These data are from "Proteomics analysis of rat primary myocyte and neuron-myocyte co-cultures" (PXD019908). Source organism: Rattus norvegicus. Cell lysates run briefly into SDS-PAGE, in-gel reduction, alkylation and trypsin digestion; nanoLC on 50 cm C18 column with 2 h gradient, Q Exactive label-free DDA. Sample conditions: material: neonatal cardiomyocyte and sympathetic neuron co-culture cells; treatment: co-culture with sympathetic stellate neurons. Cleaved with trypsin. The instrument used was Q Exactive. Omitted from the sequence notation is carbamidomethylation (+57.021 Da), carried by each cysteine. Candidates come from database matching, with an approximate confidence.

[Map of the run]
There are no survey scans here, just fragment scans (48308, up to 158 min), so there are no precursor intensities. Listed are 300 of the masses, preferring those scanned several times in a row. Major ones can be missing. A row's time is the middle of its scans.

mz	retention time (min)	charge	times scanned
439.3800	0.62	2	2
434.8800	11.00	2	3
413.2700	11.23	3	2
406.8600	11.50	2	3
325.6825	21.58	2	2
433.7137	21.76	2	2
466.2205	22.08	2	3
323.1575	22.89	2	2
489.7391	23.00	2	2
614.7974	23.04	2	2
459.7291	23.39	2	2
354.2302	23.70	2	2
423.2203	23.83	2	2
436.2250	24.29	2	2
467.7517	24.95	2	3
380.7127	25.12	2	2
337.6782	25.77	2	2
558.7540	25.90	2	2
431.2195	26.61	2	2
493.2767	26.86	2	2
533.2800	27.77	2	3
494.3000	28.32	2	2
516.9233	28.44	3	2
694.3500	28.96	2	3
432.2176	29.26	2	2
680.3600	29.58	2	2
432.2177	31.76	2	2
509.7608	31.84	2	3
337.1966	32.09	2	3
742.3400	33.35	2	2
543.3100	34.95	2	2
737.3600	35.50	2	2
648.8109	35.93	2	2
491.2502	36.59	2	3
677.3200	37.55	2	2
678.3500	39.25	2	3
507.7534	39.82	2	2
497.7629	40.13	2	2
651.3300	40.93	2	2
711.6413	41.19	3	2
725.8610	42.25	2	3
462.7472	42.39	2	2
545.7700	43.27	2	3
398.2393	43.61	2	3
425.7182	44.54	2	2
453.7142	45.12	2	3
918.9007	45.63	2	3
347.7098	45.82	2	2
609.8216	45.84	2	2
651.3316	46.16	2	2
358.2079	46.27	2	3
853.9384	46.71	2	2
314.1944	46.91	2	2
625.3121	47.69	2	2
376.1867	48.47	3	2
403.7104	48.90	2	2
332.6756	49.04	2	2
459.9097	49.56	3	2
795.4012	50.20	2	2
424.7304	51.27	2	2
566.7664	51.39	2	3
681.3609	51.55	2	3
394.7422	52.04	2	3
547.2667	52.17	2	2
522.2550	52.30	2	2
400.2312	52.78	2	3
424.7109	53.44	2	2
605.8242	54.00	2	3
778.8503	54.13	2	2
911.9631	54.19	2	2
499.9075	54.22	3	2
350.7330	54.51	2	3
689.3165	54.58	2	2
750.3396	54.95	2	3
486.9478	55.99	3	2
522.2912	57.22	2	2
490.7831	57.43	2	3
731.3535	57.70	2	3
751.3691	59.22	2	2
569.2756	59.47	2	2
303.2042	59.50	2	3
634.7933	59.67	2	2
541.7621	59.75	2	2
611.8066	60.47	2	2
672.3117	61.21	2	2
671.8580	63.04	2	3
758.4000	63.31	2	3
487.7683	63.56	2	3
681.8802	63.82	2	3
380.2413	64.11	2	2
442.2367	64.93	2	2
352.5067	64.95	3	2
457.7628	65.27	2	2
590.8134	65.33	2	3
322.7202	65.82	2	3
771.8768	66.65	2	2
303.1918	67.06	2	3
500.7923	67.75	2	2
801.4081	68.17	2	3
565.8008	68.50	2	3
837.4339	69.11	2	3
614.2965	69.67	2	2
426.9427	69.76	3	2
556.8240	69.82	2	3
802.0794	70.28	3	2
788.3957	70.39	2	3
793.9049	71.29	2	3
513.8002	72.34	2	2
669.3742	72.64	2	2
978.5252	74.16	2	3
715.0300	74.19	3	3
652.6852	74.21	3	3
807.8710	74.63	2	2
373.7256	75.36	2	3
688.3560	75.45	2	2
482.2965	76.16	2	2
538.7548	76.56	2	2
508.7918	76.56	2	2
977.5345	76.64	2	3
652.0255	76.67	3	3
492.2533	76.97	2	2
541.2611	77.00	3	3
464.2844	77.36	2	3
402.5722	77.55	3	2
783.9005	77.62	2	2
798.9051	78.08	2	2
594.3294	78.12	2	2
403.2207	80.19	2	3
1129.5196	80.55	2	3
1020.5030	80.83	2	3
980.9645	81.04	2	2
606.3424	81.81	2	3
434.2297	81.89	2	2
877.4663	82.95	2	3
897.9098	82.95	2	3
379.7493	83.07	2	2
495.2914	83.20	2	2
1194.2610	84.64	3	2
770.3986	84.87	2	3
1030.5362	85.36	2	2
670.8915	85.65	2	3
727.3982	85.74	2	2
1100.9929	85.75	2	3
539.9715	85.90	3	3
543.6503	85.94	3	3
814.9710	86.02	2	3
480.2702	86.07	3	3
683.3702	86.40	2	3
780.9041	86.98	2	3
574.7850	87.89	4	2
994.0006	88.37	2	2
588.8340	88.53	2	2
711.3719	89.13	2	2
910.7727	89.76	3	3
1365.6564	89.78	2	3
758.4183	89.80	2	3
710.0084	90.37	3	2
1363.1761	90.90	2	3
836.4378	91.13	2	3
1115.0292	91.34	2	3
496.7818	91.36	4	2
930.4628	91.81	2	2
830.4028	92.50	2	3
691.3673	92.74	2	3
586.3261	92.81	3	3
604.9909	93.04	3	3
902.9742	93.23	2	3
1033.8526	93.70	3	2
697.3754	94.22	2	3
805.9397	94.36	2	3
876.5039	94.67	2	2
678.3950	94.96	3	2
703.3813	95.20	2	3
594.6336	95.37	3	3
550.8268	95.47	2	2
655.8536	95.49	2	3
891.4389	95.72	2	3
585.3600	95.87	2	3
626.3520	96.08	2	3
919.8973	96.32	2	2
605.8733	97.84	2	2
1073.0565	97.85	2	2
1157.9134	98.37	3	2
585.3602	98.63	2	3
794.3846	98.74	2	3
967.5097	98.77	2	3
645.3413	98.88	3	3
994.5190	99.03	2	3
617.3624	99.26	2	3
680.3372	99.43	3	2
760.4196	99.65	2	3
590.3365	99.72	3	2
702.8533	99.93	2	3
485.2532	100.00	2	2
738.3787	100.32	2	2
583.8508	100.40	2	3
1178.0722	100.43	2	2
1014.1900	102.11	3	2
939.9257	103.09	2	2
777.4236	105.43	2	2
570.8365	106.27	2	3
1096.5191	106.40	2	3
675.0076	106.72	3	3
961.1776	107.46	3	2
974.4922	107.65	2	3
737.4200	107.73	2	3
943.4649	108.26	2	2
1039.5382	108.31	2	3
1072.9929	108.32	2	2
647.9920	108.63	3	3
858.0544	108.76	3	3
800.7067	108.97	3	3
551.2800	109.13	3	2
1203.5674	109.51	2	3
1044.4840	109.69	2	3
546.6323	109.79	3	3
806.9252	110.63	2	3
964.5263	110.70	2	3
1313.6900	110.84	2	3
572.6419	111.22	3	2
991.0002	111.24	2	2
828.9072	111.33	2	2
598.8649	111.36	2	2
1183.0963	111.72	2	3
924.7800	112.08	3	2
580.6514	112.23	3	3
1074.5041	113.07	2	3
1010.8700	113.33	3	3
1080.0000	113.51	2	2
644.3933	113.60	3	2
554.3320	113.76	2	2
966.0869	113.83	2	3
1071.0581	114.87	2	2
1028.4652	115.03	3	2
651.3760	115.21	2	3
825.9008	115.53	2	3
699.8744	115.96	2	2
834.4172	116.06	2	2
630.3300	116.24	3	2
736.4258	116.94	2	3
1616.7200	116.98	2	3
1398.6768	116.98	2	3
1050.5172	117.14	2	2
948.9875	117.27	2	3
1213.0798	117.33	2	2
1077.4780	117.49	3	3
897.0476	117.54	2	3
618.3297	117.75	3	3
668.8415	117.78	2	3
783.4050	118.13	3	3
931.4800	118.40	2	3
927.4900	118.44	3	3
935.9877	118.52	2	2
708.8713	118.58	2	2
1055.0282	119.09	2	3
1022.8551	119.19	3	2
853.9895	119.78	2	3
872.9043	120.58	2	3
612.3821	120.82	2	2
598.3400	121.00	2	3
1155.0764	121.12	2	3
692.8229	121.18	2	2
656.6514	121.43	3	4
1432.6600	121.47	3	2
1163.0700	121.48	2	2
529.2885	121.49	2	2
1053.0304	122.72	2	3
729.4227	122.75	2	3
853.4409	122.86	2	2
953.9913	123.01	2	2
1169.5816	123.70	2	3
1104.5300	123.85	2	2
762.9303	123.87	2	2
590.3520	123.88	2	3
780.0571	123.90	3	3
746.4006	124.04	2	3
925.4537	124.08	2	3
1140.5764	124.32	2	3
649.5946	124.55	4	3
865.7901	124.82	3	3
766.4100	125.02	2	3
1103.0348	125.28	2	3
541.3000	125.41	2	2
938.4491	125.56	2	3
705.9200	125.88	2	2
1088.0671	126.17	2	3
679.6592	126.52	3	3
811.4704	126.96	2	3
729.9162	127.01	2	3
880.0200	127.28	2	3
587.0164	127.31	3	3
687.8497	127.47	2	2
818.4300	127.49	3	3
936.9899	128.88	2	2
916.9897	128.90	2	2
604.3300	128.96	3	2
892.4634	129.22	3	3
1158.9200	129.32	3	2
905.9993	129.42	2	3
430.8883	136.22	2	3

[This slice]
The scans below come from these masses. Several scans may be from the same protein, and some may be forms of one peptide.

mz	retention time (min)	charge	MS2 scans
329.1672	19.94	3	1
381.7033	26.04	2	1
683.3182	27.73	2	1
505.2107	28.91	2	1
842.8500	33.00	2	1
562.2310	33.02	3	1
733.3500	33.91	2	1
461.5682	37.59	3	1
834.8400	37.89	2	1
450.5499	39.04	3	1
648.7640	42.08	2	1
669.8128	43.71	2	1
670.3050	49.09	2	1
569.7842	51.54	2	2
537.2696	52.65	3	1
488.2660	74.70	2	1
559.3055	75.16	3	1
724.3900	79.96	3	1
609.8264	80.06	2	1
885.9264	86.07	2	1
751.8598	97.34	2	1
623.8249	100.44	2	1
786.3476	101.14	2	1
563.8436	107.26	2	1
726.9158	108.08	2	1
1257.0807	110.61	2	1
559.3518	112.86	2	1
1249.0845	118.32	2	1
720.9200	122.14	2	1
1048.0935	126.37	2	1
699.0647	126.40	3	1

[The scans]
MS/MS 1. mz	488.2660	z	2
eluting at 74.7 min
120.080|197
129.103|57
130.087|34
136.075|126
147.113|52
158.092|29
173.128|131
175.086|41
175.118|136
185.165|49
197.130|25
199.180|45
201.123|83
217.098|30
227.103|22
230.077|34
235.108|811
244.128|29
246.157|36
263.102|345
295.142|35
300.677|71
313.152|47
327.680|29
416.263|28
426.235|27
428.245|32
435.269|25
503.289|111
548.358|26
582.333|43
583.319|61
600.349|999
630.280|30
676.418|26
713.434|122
Possible identities:
1) DFLPSQLR (prob. 0.99)
From: procollagen-proline 3-dioxygenase (P3h3, A0AA76ENW5)
Peak identities: F immonium = 120.080 | y_1-NH3 = 158.092 | y_1 = 175.118 | a_2 = 235.108 | b_2 = 263.102 | PSQ-H2O internal = 295.142 | y_5++ = 300.677 | PSQ internal = 313.152 | y_3 = 416.263 | LPSQ internal = 426.235 | y_4 = 503.289 | y_5-H2O = 582.333 | y_5-NH3 = 583.319 | y_5 = 600.349 | y_6 = 713.434

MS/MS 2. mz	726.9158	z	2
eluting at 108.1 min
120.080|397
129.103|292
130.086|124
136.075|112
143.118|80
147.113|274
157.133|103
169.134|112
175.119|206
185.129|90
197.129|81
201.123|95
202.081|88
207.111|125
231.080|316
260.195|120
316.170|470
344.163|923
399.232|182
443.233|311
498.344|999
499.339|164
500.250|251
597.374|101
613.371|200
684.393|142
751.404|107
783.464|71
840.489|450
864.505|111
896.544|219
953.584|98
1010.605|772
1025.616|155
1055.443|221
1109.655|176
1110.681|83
Possible identities:
1) [+27.9949]-MALVGLGVSHSILK (prob. 0.90)
From: Cytochrome b-c1 complex subunit 2, mitochondrial (Uqcrc2, P32551)
Peak identities: y_1-H2O = 129.103 | y_1-NH3 = 130.086 | y_1 = 147.113 | AL-CO internal = 157.133 | AL internal = 185.129 | SI internal = 201.123 | b_2 = 231.080 | y_2 = 260.195 | a_3 = 316.170 | b_3 = 344.163 | b_4 = 443.233 | b_5 = 500.250 | y_5 = 597.374 | y_6 = 684.393 | b_8-H2O = 751.404 | y_7 = 783.464 | y_8 = 840.489 | y_9 = 953.584 | y_10 = 1010.605 | y_11 = 1109.655

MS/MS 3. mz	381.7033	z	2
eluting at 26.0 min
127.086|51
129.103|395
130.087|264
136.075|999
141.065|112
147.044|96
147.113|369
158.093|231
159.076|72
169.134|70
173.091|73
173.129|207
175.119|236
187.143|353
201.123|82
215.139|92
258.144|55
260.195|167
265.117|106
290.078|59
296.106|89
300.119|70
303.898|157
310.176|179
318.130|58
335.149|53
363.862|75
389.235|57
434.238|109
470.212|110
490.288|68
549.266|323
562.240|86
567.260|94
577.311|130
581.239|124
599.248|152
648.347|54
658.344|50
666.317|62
Possible identities:
1) NASTELK (prob. 0.99)
From: 26S proteasome non-ATPase regulatory subunit 5 (Psmd5, G3V8G2)
Peak identities: y_1-NH3 = 130.087 | y_1 = 147.113 | a_2 = 158.093 | y_2 = 260.195 | y_3 = 389.235 | y_4 = 490.288 | y_5 = 577.311 | y_6 = 648.347

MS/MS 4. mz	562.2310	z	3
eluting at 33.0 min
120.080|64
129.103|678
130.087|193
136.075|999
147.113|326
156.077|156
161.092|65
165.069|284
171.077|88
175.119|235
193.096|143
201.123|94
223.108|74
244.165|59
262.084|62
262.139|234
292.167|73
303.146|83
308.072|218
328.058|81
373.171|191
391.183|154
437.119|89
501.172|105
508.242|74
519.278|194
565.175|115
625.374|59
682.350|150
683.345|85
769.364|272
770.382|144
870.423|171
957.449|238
Possible identities:
1) M[+15.9949]CEAGYSTSYKEDK (prob. 0.99)
From: Cathepsin B (Ctsb, P00787)
Peak identities: y_1-H2O = 129.103 | y_1-NH3 = 130.087 | Y immonium = 136.075 | y_1 = 147.113 | y_2 = 262.139 | YK internal = 292.167 | b_2 = 308.072 | y_3-H2O = 373.171 | y_3 = 391.183 | b_3 = 437.119 | SYKE internal = 508.242 | y_4 = 519.278 | b_5 = 565.175 | y_5 = 682.350 | y_6 = 769.364 | y_7 = 870.423 | y_8 = 957.449

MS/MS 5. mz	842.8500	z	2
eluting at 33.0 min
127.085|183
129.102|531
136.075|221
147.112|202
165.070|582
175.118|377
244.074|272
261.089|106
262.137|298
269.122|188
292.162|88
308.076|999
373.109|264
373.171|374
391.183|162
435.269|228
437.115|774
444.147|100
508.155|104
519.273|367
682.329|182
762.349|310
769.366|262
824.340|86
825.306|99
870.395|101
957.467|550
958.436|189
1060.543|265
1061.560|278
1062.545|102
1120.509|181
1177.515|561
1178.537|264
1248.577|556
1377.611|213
Same neutral mass as scan 4, in a different charge state and at about the same time. Recurring here: scan 4's b_2, b_3, y_1, y_2, y_3, y_4, y_6 and y_8.
Possible identities:
1) M[+15.9949]CEAGYSTSYKEDK (prob. 0.90)
From: Cathepsin B (Ctsb, P00787)
Peak identities: y_1-H2O = 129.102 | Y immonium = 136.075 | y_1 = 147.112 | b_2-CH4SO = 244.074 | y_2 = 262.137 | YK internal = 292.162 | b_2 = 308.076 | y_3-H2O = 373.171 | y_3 = 391.183 | b_3 = 437.115 | b_4 = 508.155 | y_4 = 519.273 | y_5 = 682.329 | y_6 = 769.366 | y_8 = 957.467 | y_9 = 1120.509 | y_10 = 1177.515 | y_11 = 1248.577 | y_12 = 1377.611

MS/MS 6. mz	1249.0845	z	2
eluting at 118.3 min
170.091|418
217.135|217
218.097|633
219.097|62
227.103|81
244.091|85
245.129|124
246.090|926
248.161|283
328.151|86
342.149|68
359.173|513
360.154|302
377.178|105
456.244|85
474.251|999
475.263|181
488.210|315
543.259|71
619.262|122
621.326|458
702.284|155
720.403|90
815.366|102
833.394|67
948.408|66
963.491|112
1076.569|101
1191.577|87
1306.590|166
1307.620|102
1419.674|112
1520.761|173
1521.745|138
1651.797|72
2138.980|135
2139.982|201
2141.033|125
Possible identities:
1) NMIPFDQMTIDDLNEVFPETK (prob. 0.99)
From: ATP synthase peripheral stalk subunit d, mitochondrial (Atp5pd, P31399)
Peak identities: PF-CO internal = 217.135 | a_2 = 218.097 | PE internal = 227.103 | DQ internal = 244.091 | PF internal = 245.129 | b_2 = 246.090 | y_2 = 248.161 | PET internal = 328.151 | b_3-NH3 = 342.149 | b_3 = 359.173 | PFD internal = 360.154 | y_4-H2O = 456.244 | y_4 = 474.251 | y_5 = 621.326 | y_6 = 720.403 | y_8 = 963.491 | y_9 = 1076.569 | b_10 = 1191.577 | b_11 = 1306.590 | y_12 = 1419.674 | y_13 = 1520.761 | y_14 = 1651.797 | y_18 = 2138.980 | y_18 isotope = 2139.982

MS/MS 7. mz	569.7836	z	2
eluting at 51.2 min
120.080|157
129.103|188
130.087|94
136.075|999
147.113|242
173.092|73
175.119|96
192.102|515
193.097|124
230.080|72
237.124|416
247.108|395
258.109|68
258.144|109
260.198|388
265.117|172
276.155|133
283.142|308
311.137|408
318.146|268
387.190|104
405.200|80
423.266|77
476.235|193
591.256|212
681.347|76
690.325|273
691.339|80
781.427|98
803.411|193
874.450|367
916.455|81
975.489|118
Possible identities:
1) YTALVDAEEK (prob. 0.99)
From: ATP synthase peripheral stalk subunit d, mitochondrial (Atp5pd, P31399)
Peak identities: y_1-H2O = 129.103 | y_1-NH3 = 130.087 | Y immonium = 136.075 | y_1 = 147.113 | TA internal = 173.092 | a_2 = 237.124 | b_2-H2O = 247.108 | y_2-H2O = 258.144 | b_2 = 265.117 | y_2 = 276.155 | b_3-H2O = 318.146 | y_3-H2O = 387.190 | y_3 = 405.200 | y_4 = 476.235 | y_5 = 591.256 | y_6 = 690.325 | y_7 = 803.411 | y_8 = 874.450 | y_9 = 975.489

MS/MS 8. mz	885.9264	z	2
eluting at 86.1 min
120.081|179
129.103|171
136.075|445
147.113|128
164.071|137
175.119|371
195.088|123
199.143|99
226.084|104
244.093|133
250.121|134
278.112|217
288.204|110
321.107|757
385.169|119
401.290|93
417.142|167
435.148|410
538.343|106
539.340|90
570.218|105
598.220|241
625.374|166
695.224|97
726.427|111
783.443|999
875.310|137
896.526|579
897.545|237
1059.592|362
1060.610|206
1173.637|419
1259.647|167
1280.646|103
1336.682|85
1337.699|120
Possible identities:
1) [+27.9949]-YENYNYLGTSHLLR (prob. 0.90)
From: Cytochrome b-c1 complex subunit 2, mitochondrial (Uqcrc2, P32551)
Peak identities: Y immonium = 136.075 | a_1 = 164.071 | y_1 = 175.119 | EN internal = 244.093 | NY internal = 278.112 | y_2 = 288.204 | b_2 = 321.107 | y_3 = 401.290 | b_3-H2O = 417.142 | b_3 = 435.148 | y_4 = 538.343 | a_4 = 570.218 | b_4 = 598.220 | y_5 = 625.374 | b_5-NH3 = 695.224 | y_6 = 726.427 | y_7 = 783.443 | b_6 = 875.310 | y_8 = 896.526 | y_9 = 1059.592 | y_10 = 1173.637 | y_11 = 1336.682

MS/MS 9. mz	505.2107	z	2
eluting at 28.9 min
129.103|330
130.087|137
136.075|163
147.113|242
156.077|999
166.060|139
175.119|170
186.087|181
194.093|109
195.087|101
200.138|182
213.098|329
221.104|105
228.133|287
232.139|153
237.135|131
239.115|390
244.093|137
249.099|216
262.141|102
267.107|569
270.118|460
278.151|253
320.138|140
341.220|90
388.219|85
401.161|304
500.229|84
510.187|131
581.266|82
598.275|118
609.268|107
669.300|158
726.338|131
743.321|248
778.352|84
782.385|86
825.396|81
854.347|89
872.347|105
Possible identities:
1) HEAGDVMGGH (prob. 0.99)
From: Cathepsin B (Ctsb, P00787)
Peak identities: y_1 = 156.077 | y_2-H2O = 195.087 | y_2 = 213.098 | a_2 = 239.115 | AGD internal = 244.093 | b_2-H2O = 249.099 | b_2 = 267.107 | y_3 = 270.118 | b_3-H2O = 320.138 | y_4 = 401.161 | y_5 = 500.229 | b_5 = 510.187 | a_6 = 581.266 | b_6 = 609.268 | y_8 = 743.321 | b_9 = 854.347 | y_9 = 872.347

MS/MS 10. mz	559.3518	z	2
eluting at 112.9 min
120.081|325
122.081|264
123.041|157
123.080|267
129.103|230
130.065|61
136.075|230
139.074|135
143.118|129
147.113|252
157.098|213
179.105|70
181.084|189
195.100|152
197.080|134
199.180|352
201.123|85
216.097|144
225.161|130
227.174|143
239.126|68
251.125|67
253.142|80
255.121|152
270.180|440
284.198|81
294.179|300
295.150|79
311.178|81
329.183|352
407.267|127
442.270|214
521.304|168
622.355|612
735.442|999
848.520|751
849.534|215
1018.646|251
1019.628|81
Possible identities:
1) VGILLTNLFK (prob. 0.99)
From: Exportin-2 (Cse1l, A0ABK0L107)
Peak identities: F immonium = 120.081 | a_2 = 129.103 | y_1 = 147.113 | b_2 = 157.098 | IL-CO internal = 199.180 | TN internal = 216.097 | IL internal = 227.174 | b_3 = 270.180 | GIL internal = 284.198 | y_2 = 294.179 | LTN internal = 329.183 | y_3 = 407.267 | y_4 = 521.304 | y_5 = 622.355 | y_6 = 735.442 | y_7 = 848.520 | y_9 = 1018.646

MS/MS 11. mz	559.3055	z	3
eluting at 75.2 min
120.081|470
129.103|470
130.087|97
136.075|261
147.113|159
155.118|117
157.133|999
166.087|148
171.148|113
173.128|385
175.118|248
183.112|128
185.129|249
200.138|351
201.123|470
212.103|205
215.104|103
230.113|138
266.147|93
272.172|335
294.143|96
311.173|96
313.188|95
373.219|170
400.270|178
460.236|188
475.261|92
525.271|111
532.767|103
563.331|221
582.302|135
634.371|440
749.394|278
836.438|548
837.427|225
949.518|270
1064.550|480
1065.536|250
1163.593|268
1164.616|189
Possible identities:
1) AIQTVVDLSDAYKPR (prob. 0.99)
From: Coiled-coil domain-containing protein 93 (Ccdc93, Q5BJT7)
Peak identities: Y immonium = 136.075 | a_2 = 157.133 | TV-CO internal = 173.128 | y_1 = 175.118 | TV-H2O internal = 183.112 | b_2 = 185.129 | TV internal = 201.123 | QT-H2O internal = 212.103 | VD internal = 215.104 | QT internal = 230.113 | y_2 = 272.172 | b_3 = 313.188 | y_3 = 400.270 | y_8++ = 475.261 | y_9++ = 532.767 | y_4 = 563.331 | y_10++ = 582.302 | y_5 = 634.371 | y_6 = 749.394 | y_7 = 836.438 | y_8 = 949.518 | y_9 = 1064.550 | y_10 = 1163.593

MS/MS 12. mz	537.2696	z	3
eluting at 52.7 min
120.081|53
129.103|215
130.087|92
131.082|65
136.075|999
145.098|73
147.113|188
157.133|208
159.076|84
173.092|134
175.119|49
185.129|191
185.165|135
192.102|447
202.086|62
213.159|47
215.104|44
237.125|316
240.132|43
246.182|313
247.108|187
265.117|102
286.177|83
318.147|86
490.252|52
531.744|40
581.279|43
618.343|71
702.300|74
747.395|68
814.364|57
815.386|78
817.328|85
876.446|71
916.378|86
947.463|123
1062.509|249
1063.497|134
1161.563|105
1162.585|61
Relative to scan 7, the neutral mass is about 471.23 Da heavier. Recurring here: that scan's b_2 and y_1. Moved by the same mass: that scan's y_2 to 747.395 (y_6 here), y_3 to 876.446 (y_7 here), y_4 to 947.463 (y_8 here), y_5 to 1062.509 (y_9 here), y_6 to 1161.563 (y_10 here).
Possible identities:
1) YTALVDAEEKEDVK (prob. 0.99)
From: ATP synthase peripheral stalk subunit d, mitochondrial (Atp5pd, P31399)
Peak identities: y_1-H2O = 129.103 | y_1-NH3 = 130.087 | Y immonium = 136.075 | TA-CO internal = 145.098 | y_1 = 147.113 | AL-CO internal = 157.133 | TA internal = 173.092 | AL internal = 185.129 | LV-CO internal = 185.165 | LV internal = 213.159 | VD internal = 215.104 | a_2 = 237.125 | y_2 = 246.182 | b_2-H2O = 247.108 | b_2 = 265.117 | TAL internal = 286.177 | b_3-H2O = 318.147 | y_4 = 490.252 | y_9++ = 531.744 | y_10++ = 581.279 | y_5 = 618.343 | y_6 = 747.395 | y_7 = 876.446 | y_8 = 947.463 | y_9 = 1062.509 | y_10 = 1161.563

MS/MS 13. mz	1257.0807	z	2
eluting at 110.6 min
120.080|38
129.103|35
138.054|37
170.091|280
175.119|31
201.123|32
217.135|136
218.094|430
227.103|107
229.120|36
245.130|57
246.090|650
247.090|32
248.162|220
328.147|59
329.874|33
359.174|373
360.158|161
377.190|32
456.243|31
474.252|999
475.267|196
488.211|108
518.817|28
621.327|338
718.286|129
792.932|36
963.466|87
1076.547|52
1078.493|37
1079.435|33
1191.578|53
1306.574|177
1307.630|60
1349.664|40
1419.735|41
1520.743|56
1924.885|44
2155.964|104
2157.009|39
Relative to scan 6, the neutral mass is about 15.99 Da heavier. The peaks in common include scan 6's b_2, b_3, y_2, y_4, y_5, y_9 and y_13.
Possible identities:
1) NMIPFDQM[+15.9949]TIDDLNEVFPETK (prob. 0.90)
From: ATP synthase peripheral stalk subunit d, mitochondrial (Atp5pd, P31399)
Peak identities: F immonium = 120.080 | y_1-H2O = 129.103 | ID-CO internal = 201.123 | MI-CO internal = 217.135 | a_2 = 218.094 | PE internal = 227.103 | ID internal = 229.120 | MI internal = 245.130 | b_2 = 246.090 | y_2 = 248.162 | PET internal = 328.147 | b_3 = 359.174 | y_4-H2O = 456.243 | y_4 = 474.252 | PFDQ internal = 488.211 | y_5 = 621.327 | y_8 = 963.466 | y_9 = 1076.547 | y_10 = 1191.578 | y_13 = 1520.743

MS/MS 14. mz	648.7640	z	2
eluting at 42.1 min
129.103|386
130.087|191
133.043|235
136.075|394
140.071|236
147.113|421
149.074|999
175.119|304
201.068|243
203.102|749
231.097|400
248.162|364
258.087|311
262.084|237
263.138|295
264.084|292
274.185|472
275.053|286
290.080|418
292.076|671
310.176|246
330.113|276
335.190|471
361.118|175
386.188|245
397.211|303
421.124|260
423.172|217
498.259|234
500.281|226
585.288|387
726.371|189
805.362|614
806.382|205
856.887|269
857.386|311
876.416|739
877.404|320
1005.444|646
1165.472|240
Possible identities:
1) MCEAGYSTSYK (prob. 0.99)
From: Cathepsin B (Ctsb, P00787)
Peak identities: y_1-H2O = 129.103 | y_1-NH3 = 130.087 | C(cam) immonium = 133.043 | Y immonium = 136.075 | y_1 = 147.113 | a_2 = 264.084 | b_2 = 292.076 | y_2 = 310.176 | CEA internal = 361.118 | y_3 = 397.211 | b_3 = 421.124 | y_4 = 498.259 | y_5 = 585.288 | y_7 = 805.362 | y_8 = 876.416 | y_9 = 1005.444 | y_10 = 1165.472

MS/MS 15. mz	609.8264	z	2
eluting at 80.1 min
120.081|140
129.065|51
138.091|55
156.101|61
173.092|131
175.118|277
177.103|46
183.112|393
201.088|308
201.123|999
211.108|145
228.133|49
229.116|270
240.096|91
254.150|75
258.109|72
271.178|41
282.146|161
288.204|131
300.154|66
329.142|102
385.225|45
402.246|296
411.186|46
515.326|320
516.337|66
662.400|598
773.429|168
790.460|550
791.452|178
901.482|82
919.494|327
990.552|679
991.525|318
Possible identities:
1) EVAEQFLNIR (prob. 0.99)
From: Cytochrome b-c1 complex subunit 2, mitochondrial (Uqcrc2, P32551)
Peak identities: F immonium = 120.081 | AE-CO internal = 173.092 | y_1 = 175.118 | AE internal = 201.088 | a_2 = 201.123 | b_2-H2O = 211.108 | LN internal = 228.133 | b_2 = 229.116 | EQ-H2O internal = 240.096 | EQ internal = 258.109 | y_2-NH3 = 271.178 | b_3-H2O = 282.146 | y_2 = 288.204 | b_3 = 300.154 | AEQ internal = 329.142 | y_3-NH3 = 385.225 | y_3 = 402.246 | b_4-H2O = 411.186 | y_4 = 515.326 | y_5 = 662.400 | y_6-NH3 = 773.429 | y_6 = 790.460 | y_7-H2O = 901.482 | y_7 = 919.494 | y_8 = 990.552

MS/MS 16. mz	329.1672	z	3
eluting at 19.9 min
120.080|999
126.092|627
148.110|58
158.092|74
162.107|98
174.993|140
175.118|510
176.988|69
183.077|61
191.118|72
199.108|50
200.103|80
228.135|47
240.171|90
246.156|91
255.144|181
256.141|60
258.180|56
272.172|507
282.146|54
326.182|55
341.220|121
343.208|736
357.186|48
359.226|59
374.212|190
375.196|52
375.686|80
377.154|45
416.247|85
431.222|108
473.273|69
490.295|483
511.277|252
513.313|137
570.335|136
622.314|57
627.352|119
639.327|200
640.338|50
Possible identities:
1) FAQQHQAR (prob. 0.90)
From: NADH dehydrogenase [ubiquinone] flavoprotein 1, mitochondrial (Ndufv1, A0A8I6ALF5)
Peak identities: F immonium = 120.080 | y_1-NH3 = 158.092 | y_1 = 175.118 | a_2 = 191.118 | y_2 = 246.156 | y_4++ = 256.141 | y_3-NH3 = 357.186 | y_3 = 374.212 | y_6-NH3++ = 375.686 | y_4 = 511.277 | y_5-NH3 = 622.314 | y_5 = 639.327

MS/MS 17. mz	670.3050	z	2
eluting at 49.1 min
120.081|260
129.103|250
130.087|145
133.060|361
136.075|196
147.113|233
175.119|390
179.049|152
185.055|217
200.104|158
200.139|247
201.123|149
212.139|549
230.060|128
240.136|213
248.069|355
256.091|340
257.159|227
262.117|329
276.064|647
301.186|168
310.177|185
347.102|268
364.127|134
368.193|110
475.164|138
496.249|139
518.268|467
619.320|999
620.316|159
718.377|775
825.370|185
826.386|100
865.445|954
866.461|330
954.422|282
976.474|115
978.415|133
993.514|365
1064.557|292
Possible identities:
1) N[+0.9840]CAQFVTGSQAR (prob. 0.99)
From: ATP synthase peripheral stalk subunit d, mitochondrial (Atp5pd, P31399)
Peak identities: F immonium = 120.081 | y_1 = 175.119 | AQ internal = 200.104 | VT internal = 201.123 | a_2 = 248.069 | b_2 = 276.064 | b_3 = 347.102 | b_4 = 475.164 | y_5 = 518.268 | y_6 = 619.320 | y_7 = 718.377 | y_8 = 865.445 | y_9-NH3 = 976.474 | y_9 = 993.514 | y_10 = 1064.557

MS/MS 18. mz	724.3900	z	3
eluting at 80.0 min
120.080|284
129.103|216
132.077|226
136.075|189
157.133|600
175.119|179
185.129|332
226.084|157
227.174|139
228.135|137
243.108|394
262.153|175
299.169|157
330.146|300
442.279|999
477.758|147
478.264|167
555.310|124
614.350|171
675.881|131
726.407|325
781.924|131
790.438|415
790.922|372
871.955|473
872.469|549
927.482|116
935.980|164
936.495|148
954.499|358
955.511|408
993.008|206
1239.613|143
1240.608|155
Possible identities:
1) ALNQYQTQLGELRPDLGPR at M+2 (prob. 0.99)
From: procollagen-proline 3-dioxygenase (P3h3, A0AA76ENW5)
Peak identities: Y immonium = 136.075 | a_2 = 157.133 | y_1 = 175.119 | b_2 = 185.129 | LN internal = 228.135 | NQ internal = 243.108 | b_3 = 299.169 | y_4 = 442.279 | y_10++ = 555.310 | y_12++ = 675.881 | y_13++ = 726.407 | y_14-NH3++ = 781.924 | y_14++ = 790.438 | y_15++ = 871.955 | y_16-NH3++ = 927.482 | y_16++ = 935.980 | y_17++ = 993.008

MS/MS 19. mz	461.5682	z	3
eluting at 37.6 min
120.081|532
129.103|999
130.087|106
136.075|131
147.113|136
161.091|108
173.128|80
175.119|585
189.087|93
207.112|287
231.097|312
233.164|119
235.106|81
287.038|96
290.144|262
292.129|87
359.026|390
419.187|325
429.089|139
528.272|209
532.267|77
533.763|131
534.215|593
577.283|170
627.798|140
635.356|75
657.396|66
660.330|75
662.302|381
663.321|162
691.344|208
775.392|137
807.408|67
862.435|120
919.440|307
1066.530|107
Possible identities:
1) KTSFGSLKDEDR (prob. 0.99)
From: NADH dehydrogenase [ubiquinone] flavoprotein 1, mitochondrial (Ndufv1, A0A8I6ALF5)
Peak identities: F immonium = 120.081 | TS-CO internal = 161.091 | y_1 = 175.119 | TS internal = 189.087 | SF-CO internal = 207.112 | SF internal = 235.106 | y_2 = 290.144 | SFG internal = 292.129 | y_3 = 419.187 | y_9++ = 533.763 | y_4 = 534.215 | y_10++ = 577.283 | y_11++ = 627.798 | y_5 = 662.302 | y_6 = 775.392 | y_7 = 862.435 | y_8 = 919.440 | y_9 = 1066.530

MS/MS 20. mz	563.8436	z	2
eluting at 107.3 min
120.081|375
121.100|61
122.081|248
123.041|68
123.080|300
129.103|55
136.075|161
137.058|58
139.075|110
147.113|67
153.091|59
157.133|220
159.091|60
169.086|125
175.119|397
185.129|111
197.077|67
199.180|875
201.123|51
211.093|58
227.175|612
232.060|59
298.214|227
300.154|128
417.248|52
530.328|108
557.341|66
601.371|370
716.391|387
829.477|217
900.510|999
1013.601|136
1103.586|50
Possible identities:
1) LLALDALLER (prob. 0.99)
From: tRNA (32-2'-O)-methyltransferase regulator THADA (Thada, A0ABK0L617)
Peak identities: LA-CO internal = 157.133 | y_1 = 175.119 | LA internal = 185.129 | a_2 = 199.180 | b_2 = 227.175 | b_3 = 298.214 | ALD internal = 300.154 | y_3 = 417.248 | y_4 = 530.328 | y_5 = 601.371 | y_6 = 716.391 | y_7 = 829.477 | y_8 = 900.510 | y_9 = 1013.601

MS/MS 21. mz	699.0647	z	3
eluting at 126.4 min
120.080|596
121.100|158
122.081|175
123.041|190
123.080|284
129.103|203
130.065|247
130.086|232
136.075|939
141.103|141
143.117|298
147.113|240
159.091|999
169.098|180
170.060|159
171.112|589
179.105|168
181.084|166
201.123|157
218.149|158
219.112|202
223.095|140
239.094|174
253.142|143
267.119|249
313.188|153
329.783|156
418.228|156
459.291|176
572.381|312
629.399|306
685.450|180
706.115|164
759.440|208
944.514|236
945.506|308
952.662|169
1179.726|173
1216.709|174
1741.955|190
Possible identities:
1) AVLDGLLTPAECGLLLQLAK (prob. 0.90)
From: procollagen-proline 3-dioxygenase (P3h3, A0AA76ENW5)
Peak identities: y_1-H2O = 129.103 | y_1-NH3 = 130.086 | a_2 = 143.117 | y_1 = 147.113 | b_2 = 171.112 | y_2-NH3 = 201.123 | y_2 = 218.149 | QLA internal = 313.188 | y_4 = 459.291 | y_5 = 572.381 | y_6 = 685.450

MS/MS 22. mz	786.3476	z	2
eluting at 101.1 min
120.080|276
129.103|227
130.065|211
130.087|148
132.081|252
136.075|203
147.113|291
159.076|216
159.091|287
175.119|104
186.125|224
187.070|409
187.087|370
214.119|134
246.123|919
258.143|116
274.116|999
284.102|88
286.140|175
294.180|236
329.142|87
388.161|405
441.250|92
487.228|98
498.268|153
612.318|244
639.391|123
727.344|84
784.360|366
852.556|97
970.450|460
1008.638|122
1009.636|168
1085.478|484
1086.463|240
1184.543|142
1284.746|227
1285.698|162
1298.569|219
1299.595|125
Possible identities:
1) SWNVDWGDNGFFK (prob. 0.99)
From: Cathepsin B (Ctsb, P00787)
Peak identities: F immonium = 120.080 | y_1-H2O = 129.103 | y_1-NH3 = 130.087 | y_1 = 147.113 | W immonium = 159.091 | NV-CO internal = 186.125 | NV internal = 214.119 | a_2 = 246.123 | b_2 = 274.116 | y_2 = 294.180 | b_3 = 388.161 | y_3 = 441.250 | b_4 = 487.228 | y_4 = 498.268 | y_5 = 612.318 | y_6 = 727.344 | y_7 = 784.360 | y_8 = 970.450 | y_9 = 1085.478 | y_10 = 1184.543 | y_11 = 1298.569

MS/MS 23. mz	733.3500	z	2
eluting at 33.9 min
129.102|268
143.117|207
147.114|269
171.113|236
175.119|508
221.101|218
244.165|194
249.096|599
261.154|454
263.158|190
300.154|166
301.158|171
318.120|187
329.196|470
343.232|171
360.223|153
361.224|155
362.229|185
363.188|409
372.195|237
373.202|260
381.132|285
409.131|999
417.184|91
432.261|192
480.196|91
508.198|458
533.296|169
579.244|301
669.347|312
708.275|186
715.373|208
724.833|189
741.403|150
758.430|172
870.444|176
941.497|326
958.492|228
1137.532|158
Possible identities:
1) [-17.0265]-QHCVAETATRPGR (prob. 0.99)
From: procollagen-proline 3-dioxygenase (P3h3, A0AA76ENW5)
Peak identities: VA-CO internal = 143.117 | VA internal = 171.113 | y_1 = 175.119 | a_2 = 221.101 | b_2 = 249.096 | VAE internal = 300.154 | y_3 = 329.196 | a_3 = 381.132 | b_3 = 409.131 | b_4 = 508.198 | b_5 = 579.244 | b_6 = 708.275 | prec-NH3++ = 724.833 | y_7-NH3 = 741.403 | y_7 = 758.430 | y_8-NH3 = 870.444 | y_9-NH3 = 941.497 | y_9 = 958.492 | b_10 = 1137.532

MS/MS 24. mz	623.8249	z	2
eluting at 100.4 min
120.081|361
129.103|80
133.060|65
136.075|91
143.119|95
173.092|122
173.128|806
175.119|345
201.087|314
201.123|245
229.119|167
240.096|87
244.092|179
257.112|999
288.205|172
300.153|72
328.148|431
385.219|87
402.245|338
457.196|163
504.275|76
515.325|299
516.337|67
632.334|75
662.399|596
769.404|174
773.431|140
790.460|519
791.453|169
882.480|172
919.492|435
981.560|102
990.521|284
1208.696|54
Relative to scan 15, this peptide measures about 28.00 Da heavier. The peaks in common include scan 15's y_1, y_2, y_3, y_4, y_5, y_6 and y_7. Moved by the same mass: that scan's b_2 to 257.112, b_3 to 328.148.
Possible identities:
1) [+27.9949]-EVAEQFLNIR (prob. 0.90)
From: Cytochrome b-c1 complex subunit 2, mitochondrial (Uqcrc2, P32551)
Peak identities: F immonium = 120.081 | AE-CO internal = 173.092 | y_1 = 175.119 | AE internal = 201.087 | a_2 = 229.119 | b_2 = 257.112 | y_2 = 288.205 | a_3 = 300.153 | b_3 = 328.148 | y_3-NH3 = 385.219 | y_3 = 402.245 | b_4 = 457.196 | y_4 = 515.325 | y_5 = 662.399 | y_6-NH3 = 773.431 | y_6 = 790.460 | y_7 = 919.492 | y_8 = 990.521

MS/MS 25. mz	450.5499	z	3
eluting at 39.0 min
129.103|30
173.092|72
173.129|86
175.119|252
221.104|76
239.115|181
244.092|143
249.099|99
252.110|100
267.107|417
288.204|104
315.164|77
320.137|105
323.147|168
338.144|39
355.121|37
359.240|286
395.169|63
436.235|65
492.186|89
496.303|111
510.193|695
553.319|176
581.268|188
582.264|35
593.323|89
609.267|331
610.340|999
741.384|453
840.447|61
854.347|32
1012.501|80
Against scan 9, this peptide measures about 340.22 Da heavier. Recurring here: that scan's b_2, b_5, b_6 and b_9. Moved by the same mass: that scan's y_1 to 496.303 (y_4 here), y_2 to 553.319 (y_5 here), y_3 to 610.340 (y_6 here), y_4 to 741.384 (y_7 here), y_5 to 840.447 (y_8 here).
Possible identities:
1) HEAGDVMGGHAIR (prob. 0.99)
From: Cathepsin B (Ctsb, P00787)
Peak identities: y_1 = 175.119 | a_2 = 239.115 | AGD internal = 244.092 | b_2-H2O = 249.099 | GGH internal = 252.110 | b_2 = 267.107 | y_2 = 288.204 | b_3-H2O = 320.137 | GGHA internal = 323.147 | b_3 = 338.144 | y_3 = 359.240 | b_4 = 395.169 | b_5-H2O = 492.186 | y_4 = 496.303 | b_5 = 510.193 | y_5 = 553.319 | a_6 = 581.268 | y_6-NH3 = 593.323 | b_6 = 609.267 | y_6 = 610.340 | y_7 = 741.384 | y_8 = 840.447 | b_9 = 854.347 | y_10 = 1012.501

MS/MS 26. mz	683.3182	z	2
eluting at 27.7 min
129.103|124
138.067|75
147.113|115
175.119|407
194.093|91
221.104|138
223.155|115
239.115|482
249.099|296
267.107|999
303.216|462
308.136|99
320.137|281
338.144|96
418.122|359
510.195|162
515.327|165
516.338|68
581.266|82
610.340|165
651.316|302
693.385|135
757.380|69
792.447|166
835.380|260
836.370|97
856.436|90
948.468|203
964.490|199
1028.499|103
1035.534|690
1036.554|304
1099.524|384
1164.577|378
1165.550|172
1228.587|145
Against scan 25, the neutral mass is about 15.99 Da heavier. Shared peaks include that scan's b_2, b_3, b_5, y_1 and y_6. Moved by the same mass: that scan's y_7 to 757.380, y_8 to 856.436, y_10 to 1028.499.
Possible identities:
1) HEAGDVM[+15.9949]GGHAIR (prob. 0.99)
From: Cathepsin B (Ctsb, P00787)
Peak identities: y_1 = 175.119 | a_2 = 239.115 | b_2-H2O = 249.099 | b_2 = 267.107 | b_3-H2O = 320.137 | b_3 = 338.144 | b_5 = 510.195 | y_6 = 610.340 | prec-CH4SO++ = 651.316 | y_7 = 757.380 | y_8-CH4SO = 792.447 | y_8 = 856.436 | y_10-CH4SO = 964.490 | y_10 = 1028.499 | y_11-CH4SO = 1035.534 | y_11 = 1099.524 | y_12-CH4SO = 1164.577 | y_12 = 1228.587

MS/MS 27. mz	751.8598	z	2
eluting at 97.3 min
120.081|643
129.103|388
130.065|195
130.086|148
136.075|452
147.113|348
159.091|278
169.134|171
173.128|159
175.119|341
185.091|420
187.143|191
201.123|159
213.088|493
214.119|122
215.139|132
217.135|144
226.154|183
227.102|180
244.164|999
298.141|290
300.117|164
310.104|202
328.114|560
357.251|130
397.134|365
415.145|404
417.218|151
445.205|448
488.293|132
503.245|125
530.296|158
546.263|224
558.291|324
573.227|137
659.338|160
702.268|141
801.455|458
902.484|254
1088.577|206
Possible identities:
1) DPDSWTPEAFIPK (prob. 0.99)
From: procollagen-proline 3-dioxygenase (P3h3, A0AA76ENW5)
Peak identities: F immonium = 120.081 | y_1-H2O = 129.103 | y_1-NH3 = 130.086 | y_1 = 147.113 | W immonium = 159.091 | a_2 = 185.091 | b_2 = 213.088 | y_2-H2O = 226.154 | PE internal = 227.102 | y_2 = 244.164 | PEA internal = 298.141 | a_3 = 300.117 | b_3-H2O = 310.104 | b_3 = 328.114 | y_3 = 357.251 | b_4-H2O = 397.134 | b_4 = 415.145 | PEAF internal = 445.205 | PEAFI internal = 558.291 | b_6 = 702.268 | y_7 = 801.455 | y_8 = 902.484 | y_9 = 1088.577

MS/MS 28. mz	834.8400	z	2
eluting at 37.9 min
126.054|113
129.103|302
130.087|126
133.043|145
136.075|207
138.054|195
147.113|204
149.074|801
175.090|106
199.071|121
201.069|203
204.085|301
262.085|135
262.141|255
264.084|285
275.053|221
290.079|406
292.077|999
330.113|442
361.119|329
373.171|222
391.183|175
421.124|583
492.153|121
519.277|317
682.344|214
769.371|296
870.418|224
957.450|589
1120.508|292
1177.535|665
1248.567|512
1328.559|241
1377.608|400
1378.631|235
Relative to scan 4, the neutral mass is about 16.01 Da lighter. Shared peaks include scan 4's y_1, y_2, y_3, y_4, y_5, y_6, y_7 and y_8. Moved by the same mass: scan 4's b_3 to 421.124.
Possible identities:
1) MCEAGYSTSYKEDK (prob. 0.90)
From: Cathepsin B (Ctsb, P00787)
Peak identities: y_1-H2O = 129.103 | y_1-NH3 = 130.087 | C(cam) immonium = 133.043 | Y immonium = 136.075 | y_1 = 147.113 | CE-CO internal = 262.085 | y_2 = 262.141 | a_2 = 264.084 | CE internal = 290.079 | b_2 = 292.077 | CEA internal = 361.119 | y_3-H2O = 373.171 | y_3 = 391.183 | b_3 = 421.124 | b_4 = 492.153 | y_4 = 519.277 | y_5 = 682.344 | y_6 = 769.371 | y_7 = 870.418 | y_8 = 957.450 | y_9 = 1120.508 | y_10 = 1177.535 | y_11 = 1248.567 | y_12 = 1377.608

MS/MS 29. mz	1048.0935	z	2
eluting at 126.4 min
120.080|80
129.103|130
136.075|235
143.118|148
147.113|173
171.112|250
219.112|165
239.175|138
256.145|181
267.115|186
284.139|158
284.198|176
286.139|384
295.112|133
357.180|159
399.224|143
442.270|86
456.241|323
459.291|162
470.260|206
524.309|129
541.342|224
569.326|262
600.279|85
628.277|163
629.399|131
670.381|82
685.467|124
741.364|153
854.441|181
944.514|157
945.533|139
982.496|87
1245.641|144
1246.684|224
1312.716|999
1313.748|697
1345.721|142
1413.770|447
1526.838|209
Same neutral mass as scan 21, at another charge and at about the same time. Recurring here: scan 21's b_2, y_1 and y_4.
Possible identities:
1) AVLDGLLTPAECGLLLQLAK (prob. 0.99)
From: procollagen-proline 3-dioxygenase (P3h3, A0AA76ENW5)
Peak identities: y_1-H2O = 129.103 | a_2 = 143.118 | y_1 = 147.113 | b_2 = 171.112 | b_3 = 284.198 | LDG internal = 286.139 | b_4 = 399.224 | y_4-NH3 = 442.270 | b_5 = 456.241 | y_4 = 459.291 | b_6 = 569.326 | PAECGL internal = 628.277 | y_6 = 685.467 | y_12 = 1312.716 | y_13 = 1413.770 | y_14 = 1526.838

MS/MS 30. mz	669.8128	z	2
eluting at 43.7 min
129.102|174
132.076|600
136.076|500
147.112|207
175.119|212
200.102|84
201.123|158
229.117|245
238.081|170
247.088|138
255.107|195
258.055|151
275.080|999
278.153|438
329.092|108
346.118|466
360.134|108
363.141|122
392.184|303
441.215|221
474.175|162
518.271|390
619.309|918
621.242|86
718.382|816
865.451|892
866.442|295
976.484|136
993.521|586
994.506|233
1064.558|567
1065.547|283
Against scan 17, this peptide measures about 0.98 Da lighter. The peaks in common include that scan's y_1, y_5, y_6, y_7, y_8, y_9 and y_10. Shifted by that mass: scan 17's b_2 to 275.080, b_3 to 346.118, b_4 to 474.175.
Possible identities:
1) NCAQFVTGSQAR (prob. 0.99)
From: ATP synthase peripheral stalk subunit d, mitochondrial (Atp5pd, P31399)
Peak identities: y_1 = 175.119 | AQ internal = 200.102 | VT internal = 201.123 | a_2 = 247.088 | b_2-NH3 = 258.055 | b_2 = 275.080 | b_3-NH3 = 329.092 | b_3 = 346.118 | CAQ internal = 360.134 | b_4 = 474.175 | y_5 = 518.271 | y_6 = 619.309 | b_5 = 621.242 | y_7 = 718.382 | y_8 = 865.451 | y_9-NH3 = 976.484 | y_9 = 993.521 | y_10 = 1064.558

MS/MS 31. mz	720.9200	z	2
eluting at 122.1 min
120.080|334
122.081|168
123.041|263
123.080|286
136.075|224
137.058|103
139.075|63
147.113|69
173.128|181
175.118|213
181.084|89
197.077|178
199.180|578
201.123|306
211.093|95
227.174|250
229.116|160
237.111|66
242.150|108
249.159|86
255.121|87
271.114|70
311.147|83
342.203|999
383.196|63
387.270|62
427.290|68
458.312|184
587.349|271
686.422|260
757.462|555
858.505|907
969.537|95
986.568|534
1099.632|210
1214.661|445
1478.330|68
Possible identities:
1) ILDLQTAVEALVR (prob. 0.90)
From: Signal transducer and activator of transcription (Stat2, Q5XI26)
Peak identities: y_1 = 175.118 | a_2 = 199.180 | LD-CO internal = 201.123 | b_2 = 227.174 | LD internal = 229.116 | LQ internal = 242.150 | b_3 = 342.203 | y_3 = 387.270 | y_4 = 458.312 | y_5 = 587.349 | y_6 = 686.422 | y_7 = 757.462 | y_8 = 858.505 | y_9-NH3 = 969.537 | y_9 = 986.568 | y_10 = 1099.632 | y_11 = 1214.661

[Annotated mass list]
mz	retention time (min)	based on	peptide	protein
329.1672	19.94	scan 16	FAQQHQAR	Ndufv1
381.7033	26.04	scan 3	NASTELK	Psmd5
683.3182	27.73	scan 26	HEAGDVM[+15.9949]GGHAIR	Ctsb
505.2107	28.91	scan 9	HEAGDVMGGH	Ctsb
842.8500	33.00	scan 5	M[+15.9949]CEAGYSTSYKEDK	Ctsb
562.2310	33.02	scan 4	M[+15.9949]CEAGYSTSYKEDK	Ctsb
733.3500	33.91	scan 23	[-17.0265]-QHCVAETATRPGR	P3h3
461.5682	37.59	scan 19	KTSFGSLKDEDR	Ndufv1
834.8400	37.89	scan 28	MCEAGYSTSYKEDK	Ctsb
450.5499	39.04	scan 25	HEAGDVMGGHAIR	Ctsb
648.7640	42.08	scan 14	MCEAGYSTSYK	Ctsb
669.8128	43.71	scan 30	NCAQFVTGSQAR	Atp5pd
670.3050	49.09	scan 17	N[+0.9840]CAQFVTGSQAR	Atp5pd
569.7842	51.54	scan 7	YTALVDAEEK	Atp5pd
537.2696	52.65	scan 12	YTALVDAEEKEDVK	Atp5pd
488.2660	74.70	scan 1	DFLPSQLR	P3h3
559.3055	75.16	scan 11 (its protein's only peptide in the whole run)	AIQTVVDLSDAYKPR	Ccdc93 (rests on one peptide)
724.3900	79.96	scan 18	ALNQYQTQLGELRPDLGPR at M+2	P3h3
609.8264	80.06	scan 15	EVAEQFLNIR	Uqcrc2
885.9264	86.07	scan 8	[+27.9949]-YENYNYLGTSHLLR	Uqcrc2
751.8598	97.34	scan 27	DPDSWTPEAFIPK	P3h3
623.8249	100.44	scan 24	[+27.9949]-EVAEQFLNIR	Uqcrc2
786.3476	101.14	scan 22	SWNVDWGDNGFFK	Ctsb
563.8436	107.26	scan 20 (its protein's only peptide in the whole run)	LLALDALLER	Thada (rests on one peptide)
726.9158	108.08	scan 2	[+27.9949]-MALVGLGVSHSILK	Uqcrc2
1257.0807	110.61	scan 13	NMIPFDQM[+15.9949]TIDDLNEVFPETK	Atp5pd
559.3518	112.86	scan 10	VGILLTNLFK	Cse1l
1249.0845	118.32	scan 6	NMIPFDQMTIDDLNEVFPETK	Atp5pd
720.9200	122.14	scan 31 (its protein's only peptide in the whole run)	ILDLQTAVEALVR	Stat2 (rests on one peptide)
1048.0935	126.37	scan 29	AVLDGLLTPAECGLLLQLAK	P3h3
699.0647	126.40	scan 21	AVLDGLLTPAECGLLLQLAK	P3h3

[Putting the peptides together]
- Scans 1, 18, 21, 23, 27 and 29: 5 peptides of procollagen-proline 3-dioxygenase (P3h3, A0AA76ENW5). These scans cover residues 292-304, 310-317, 352-370, 400-412 and 464-483 of its 735 residues.
- Scans 2, 8, 15 and 24: 3 peptides of Cytochrome b-c1 complex subunit 2, mitochondrial (Uqcrc2, P32551). These scans cover residues 70-83 and 217-240 of its 452 residues.
- Scans 4, 5, 9, 14, 22, 25, 26 and 28: 5 peptides of Cathepsin B (Ctsb, P00787). These scans cover residues 210-223, 269-281 and 299-311 of its 339 residues.
- Scans 6, 7, 12, 13, 17 and 30: 4 peptides of ATP synthase peripheral stalk subunit d, mitochondrial (Atp5pd, P31399). These scans cover residues 86-111 and 124-144 of its 161 residues.
- Scans 16 and 19: 2 peptides of NADH dehydrogenase [ubiquinone] flavoprotein 1, mitochondrial (Ndufv1, A0A8I6ALF5). These scans cover residues 29-40 and 453-460 of its 464 residues.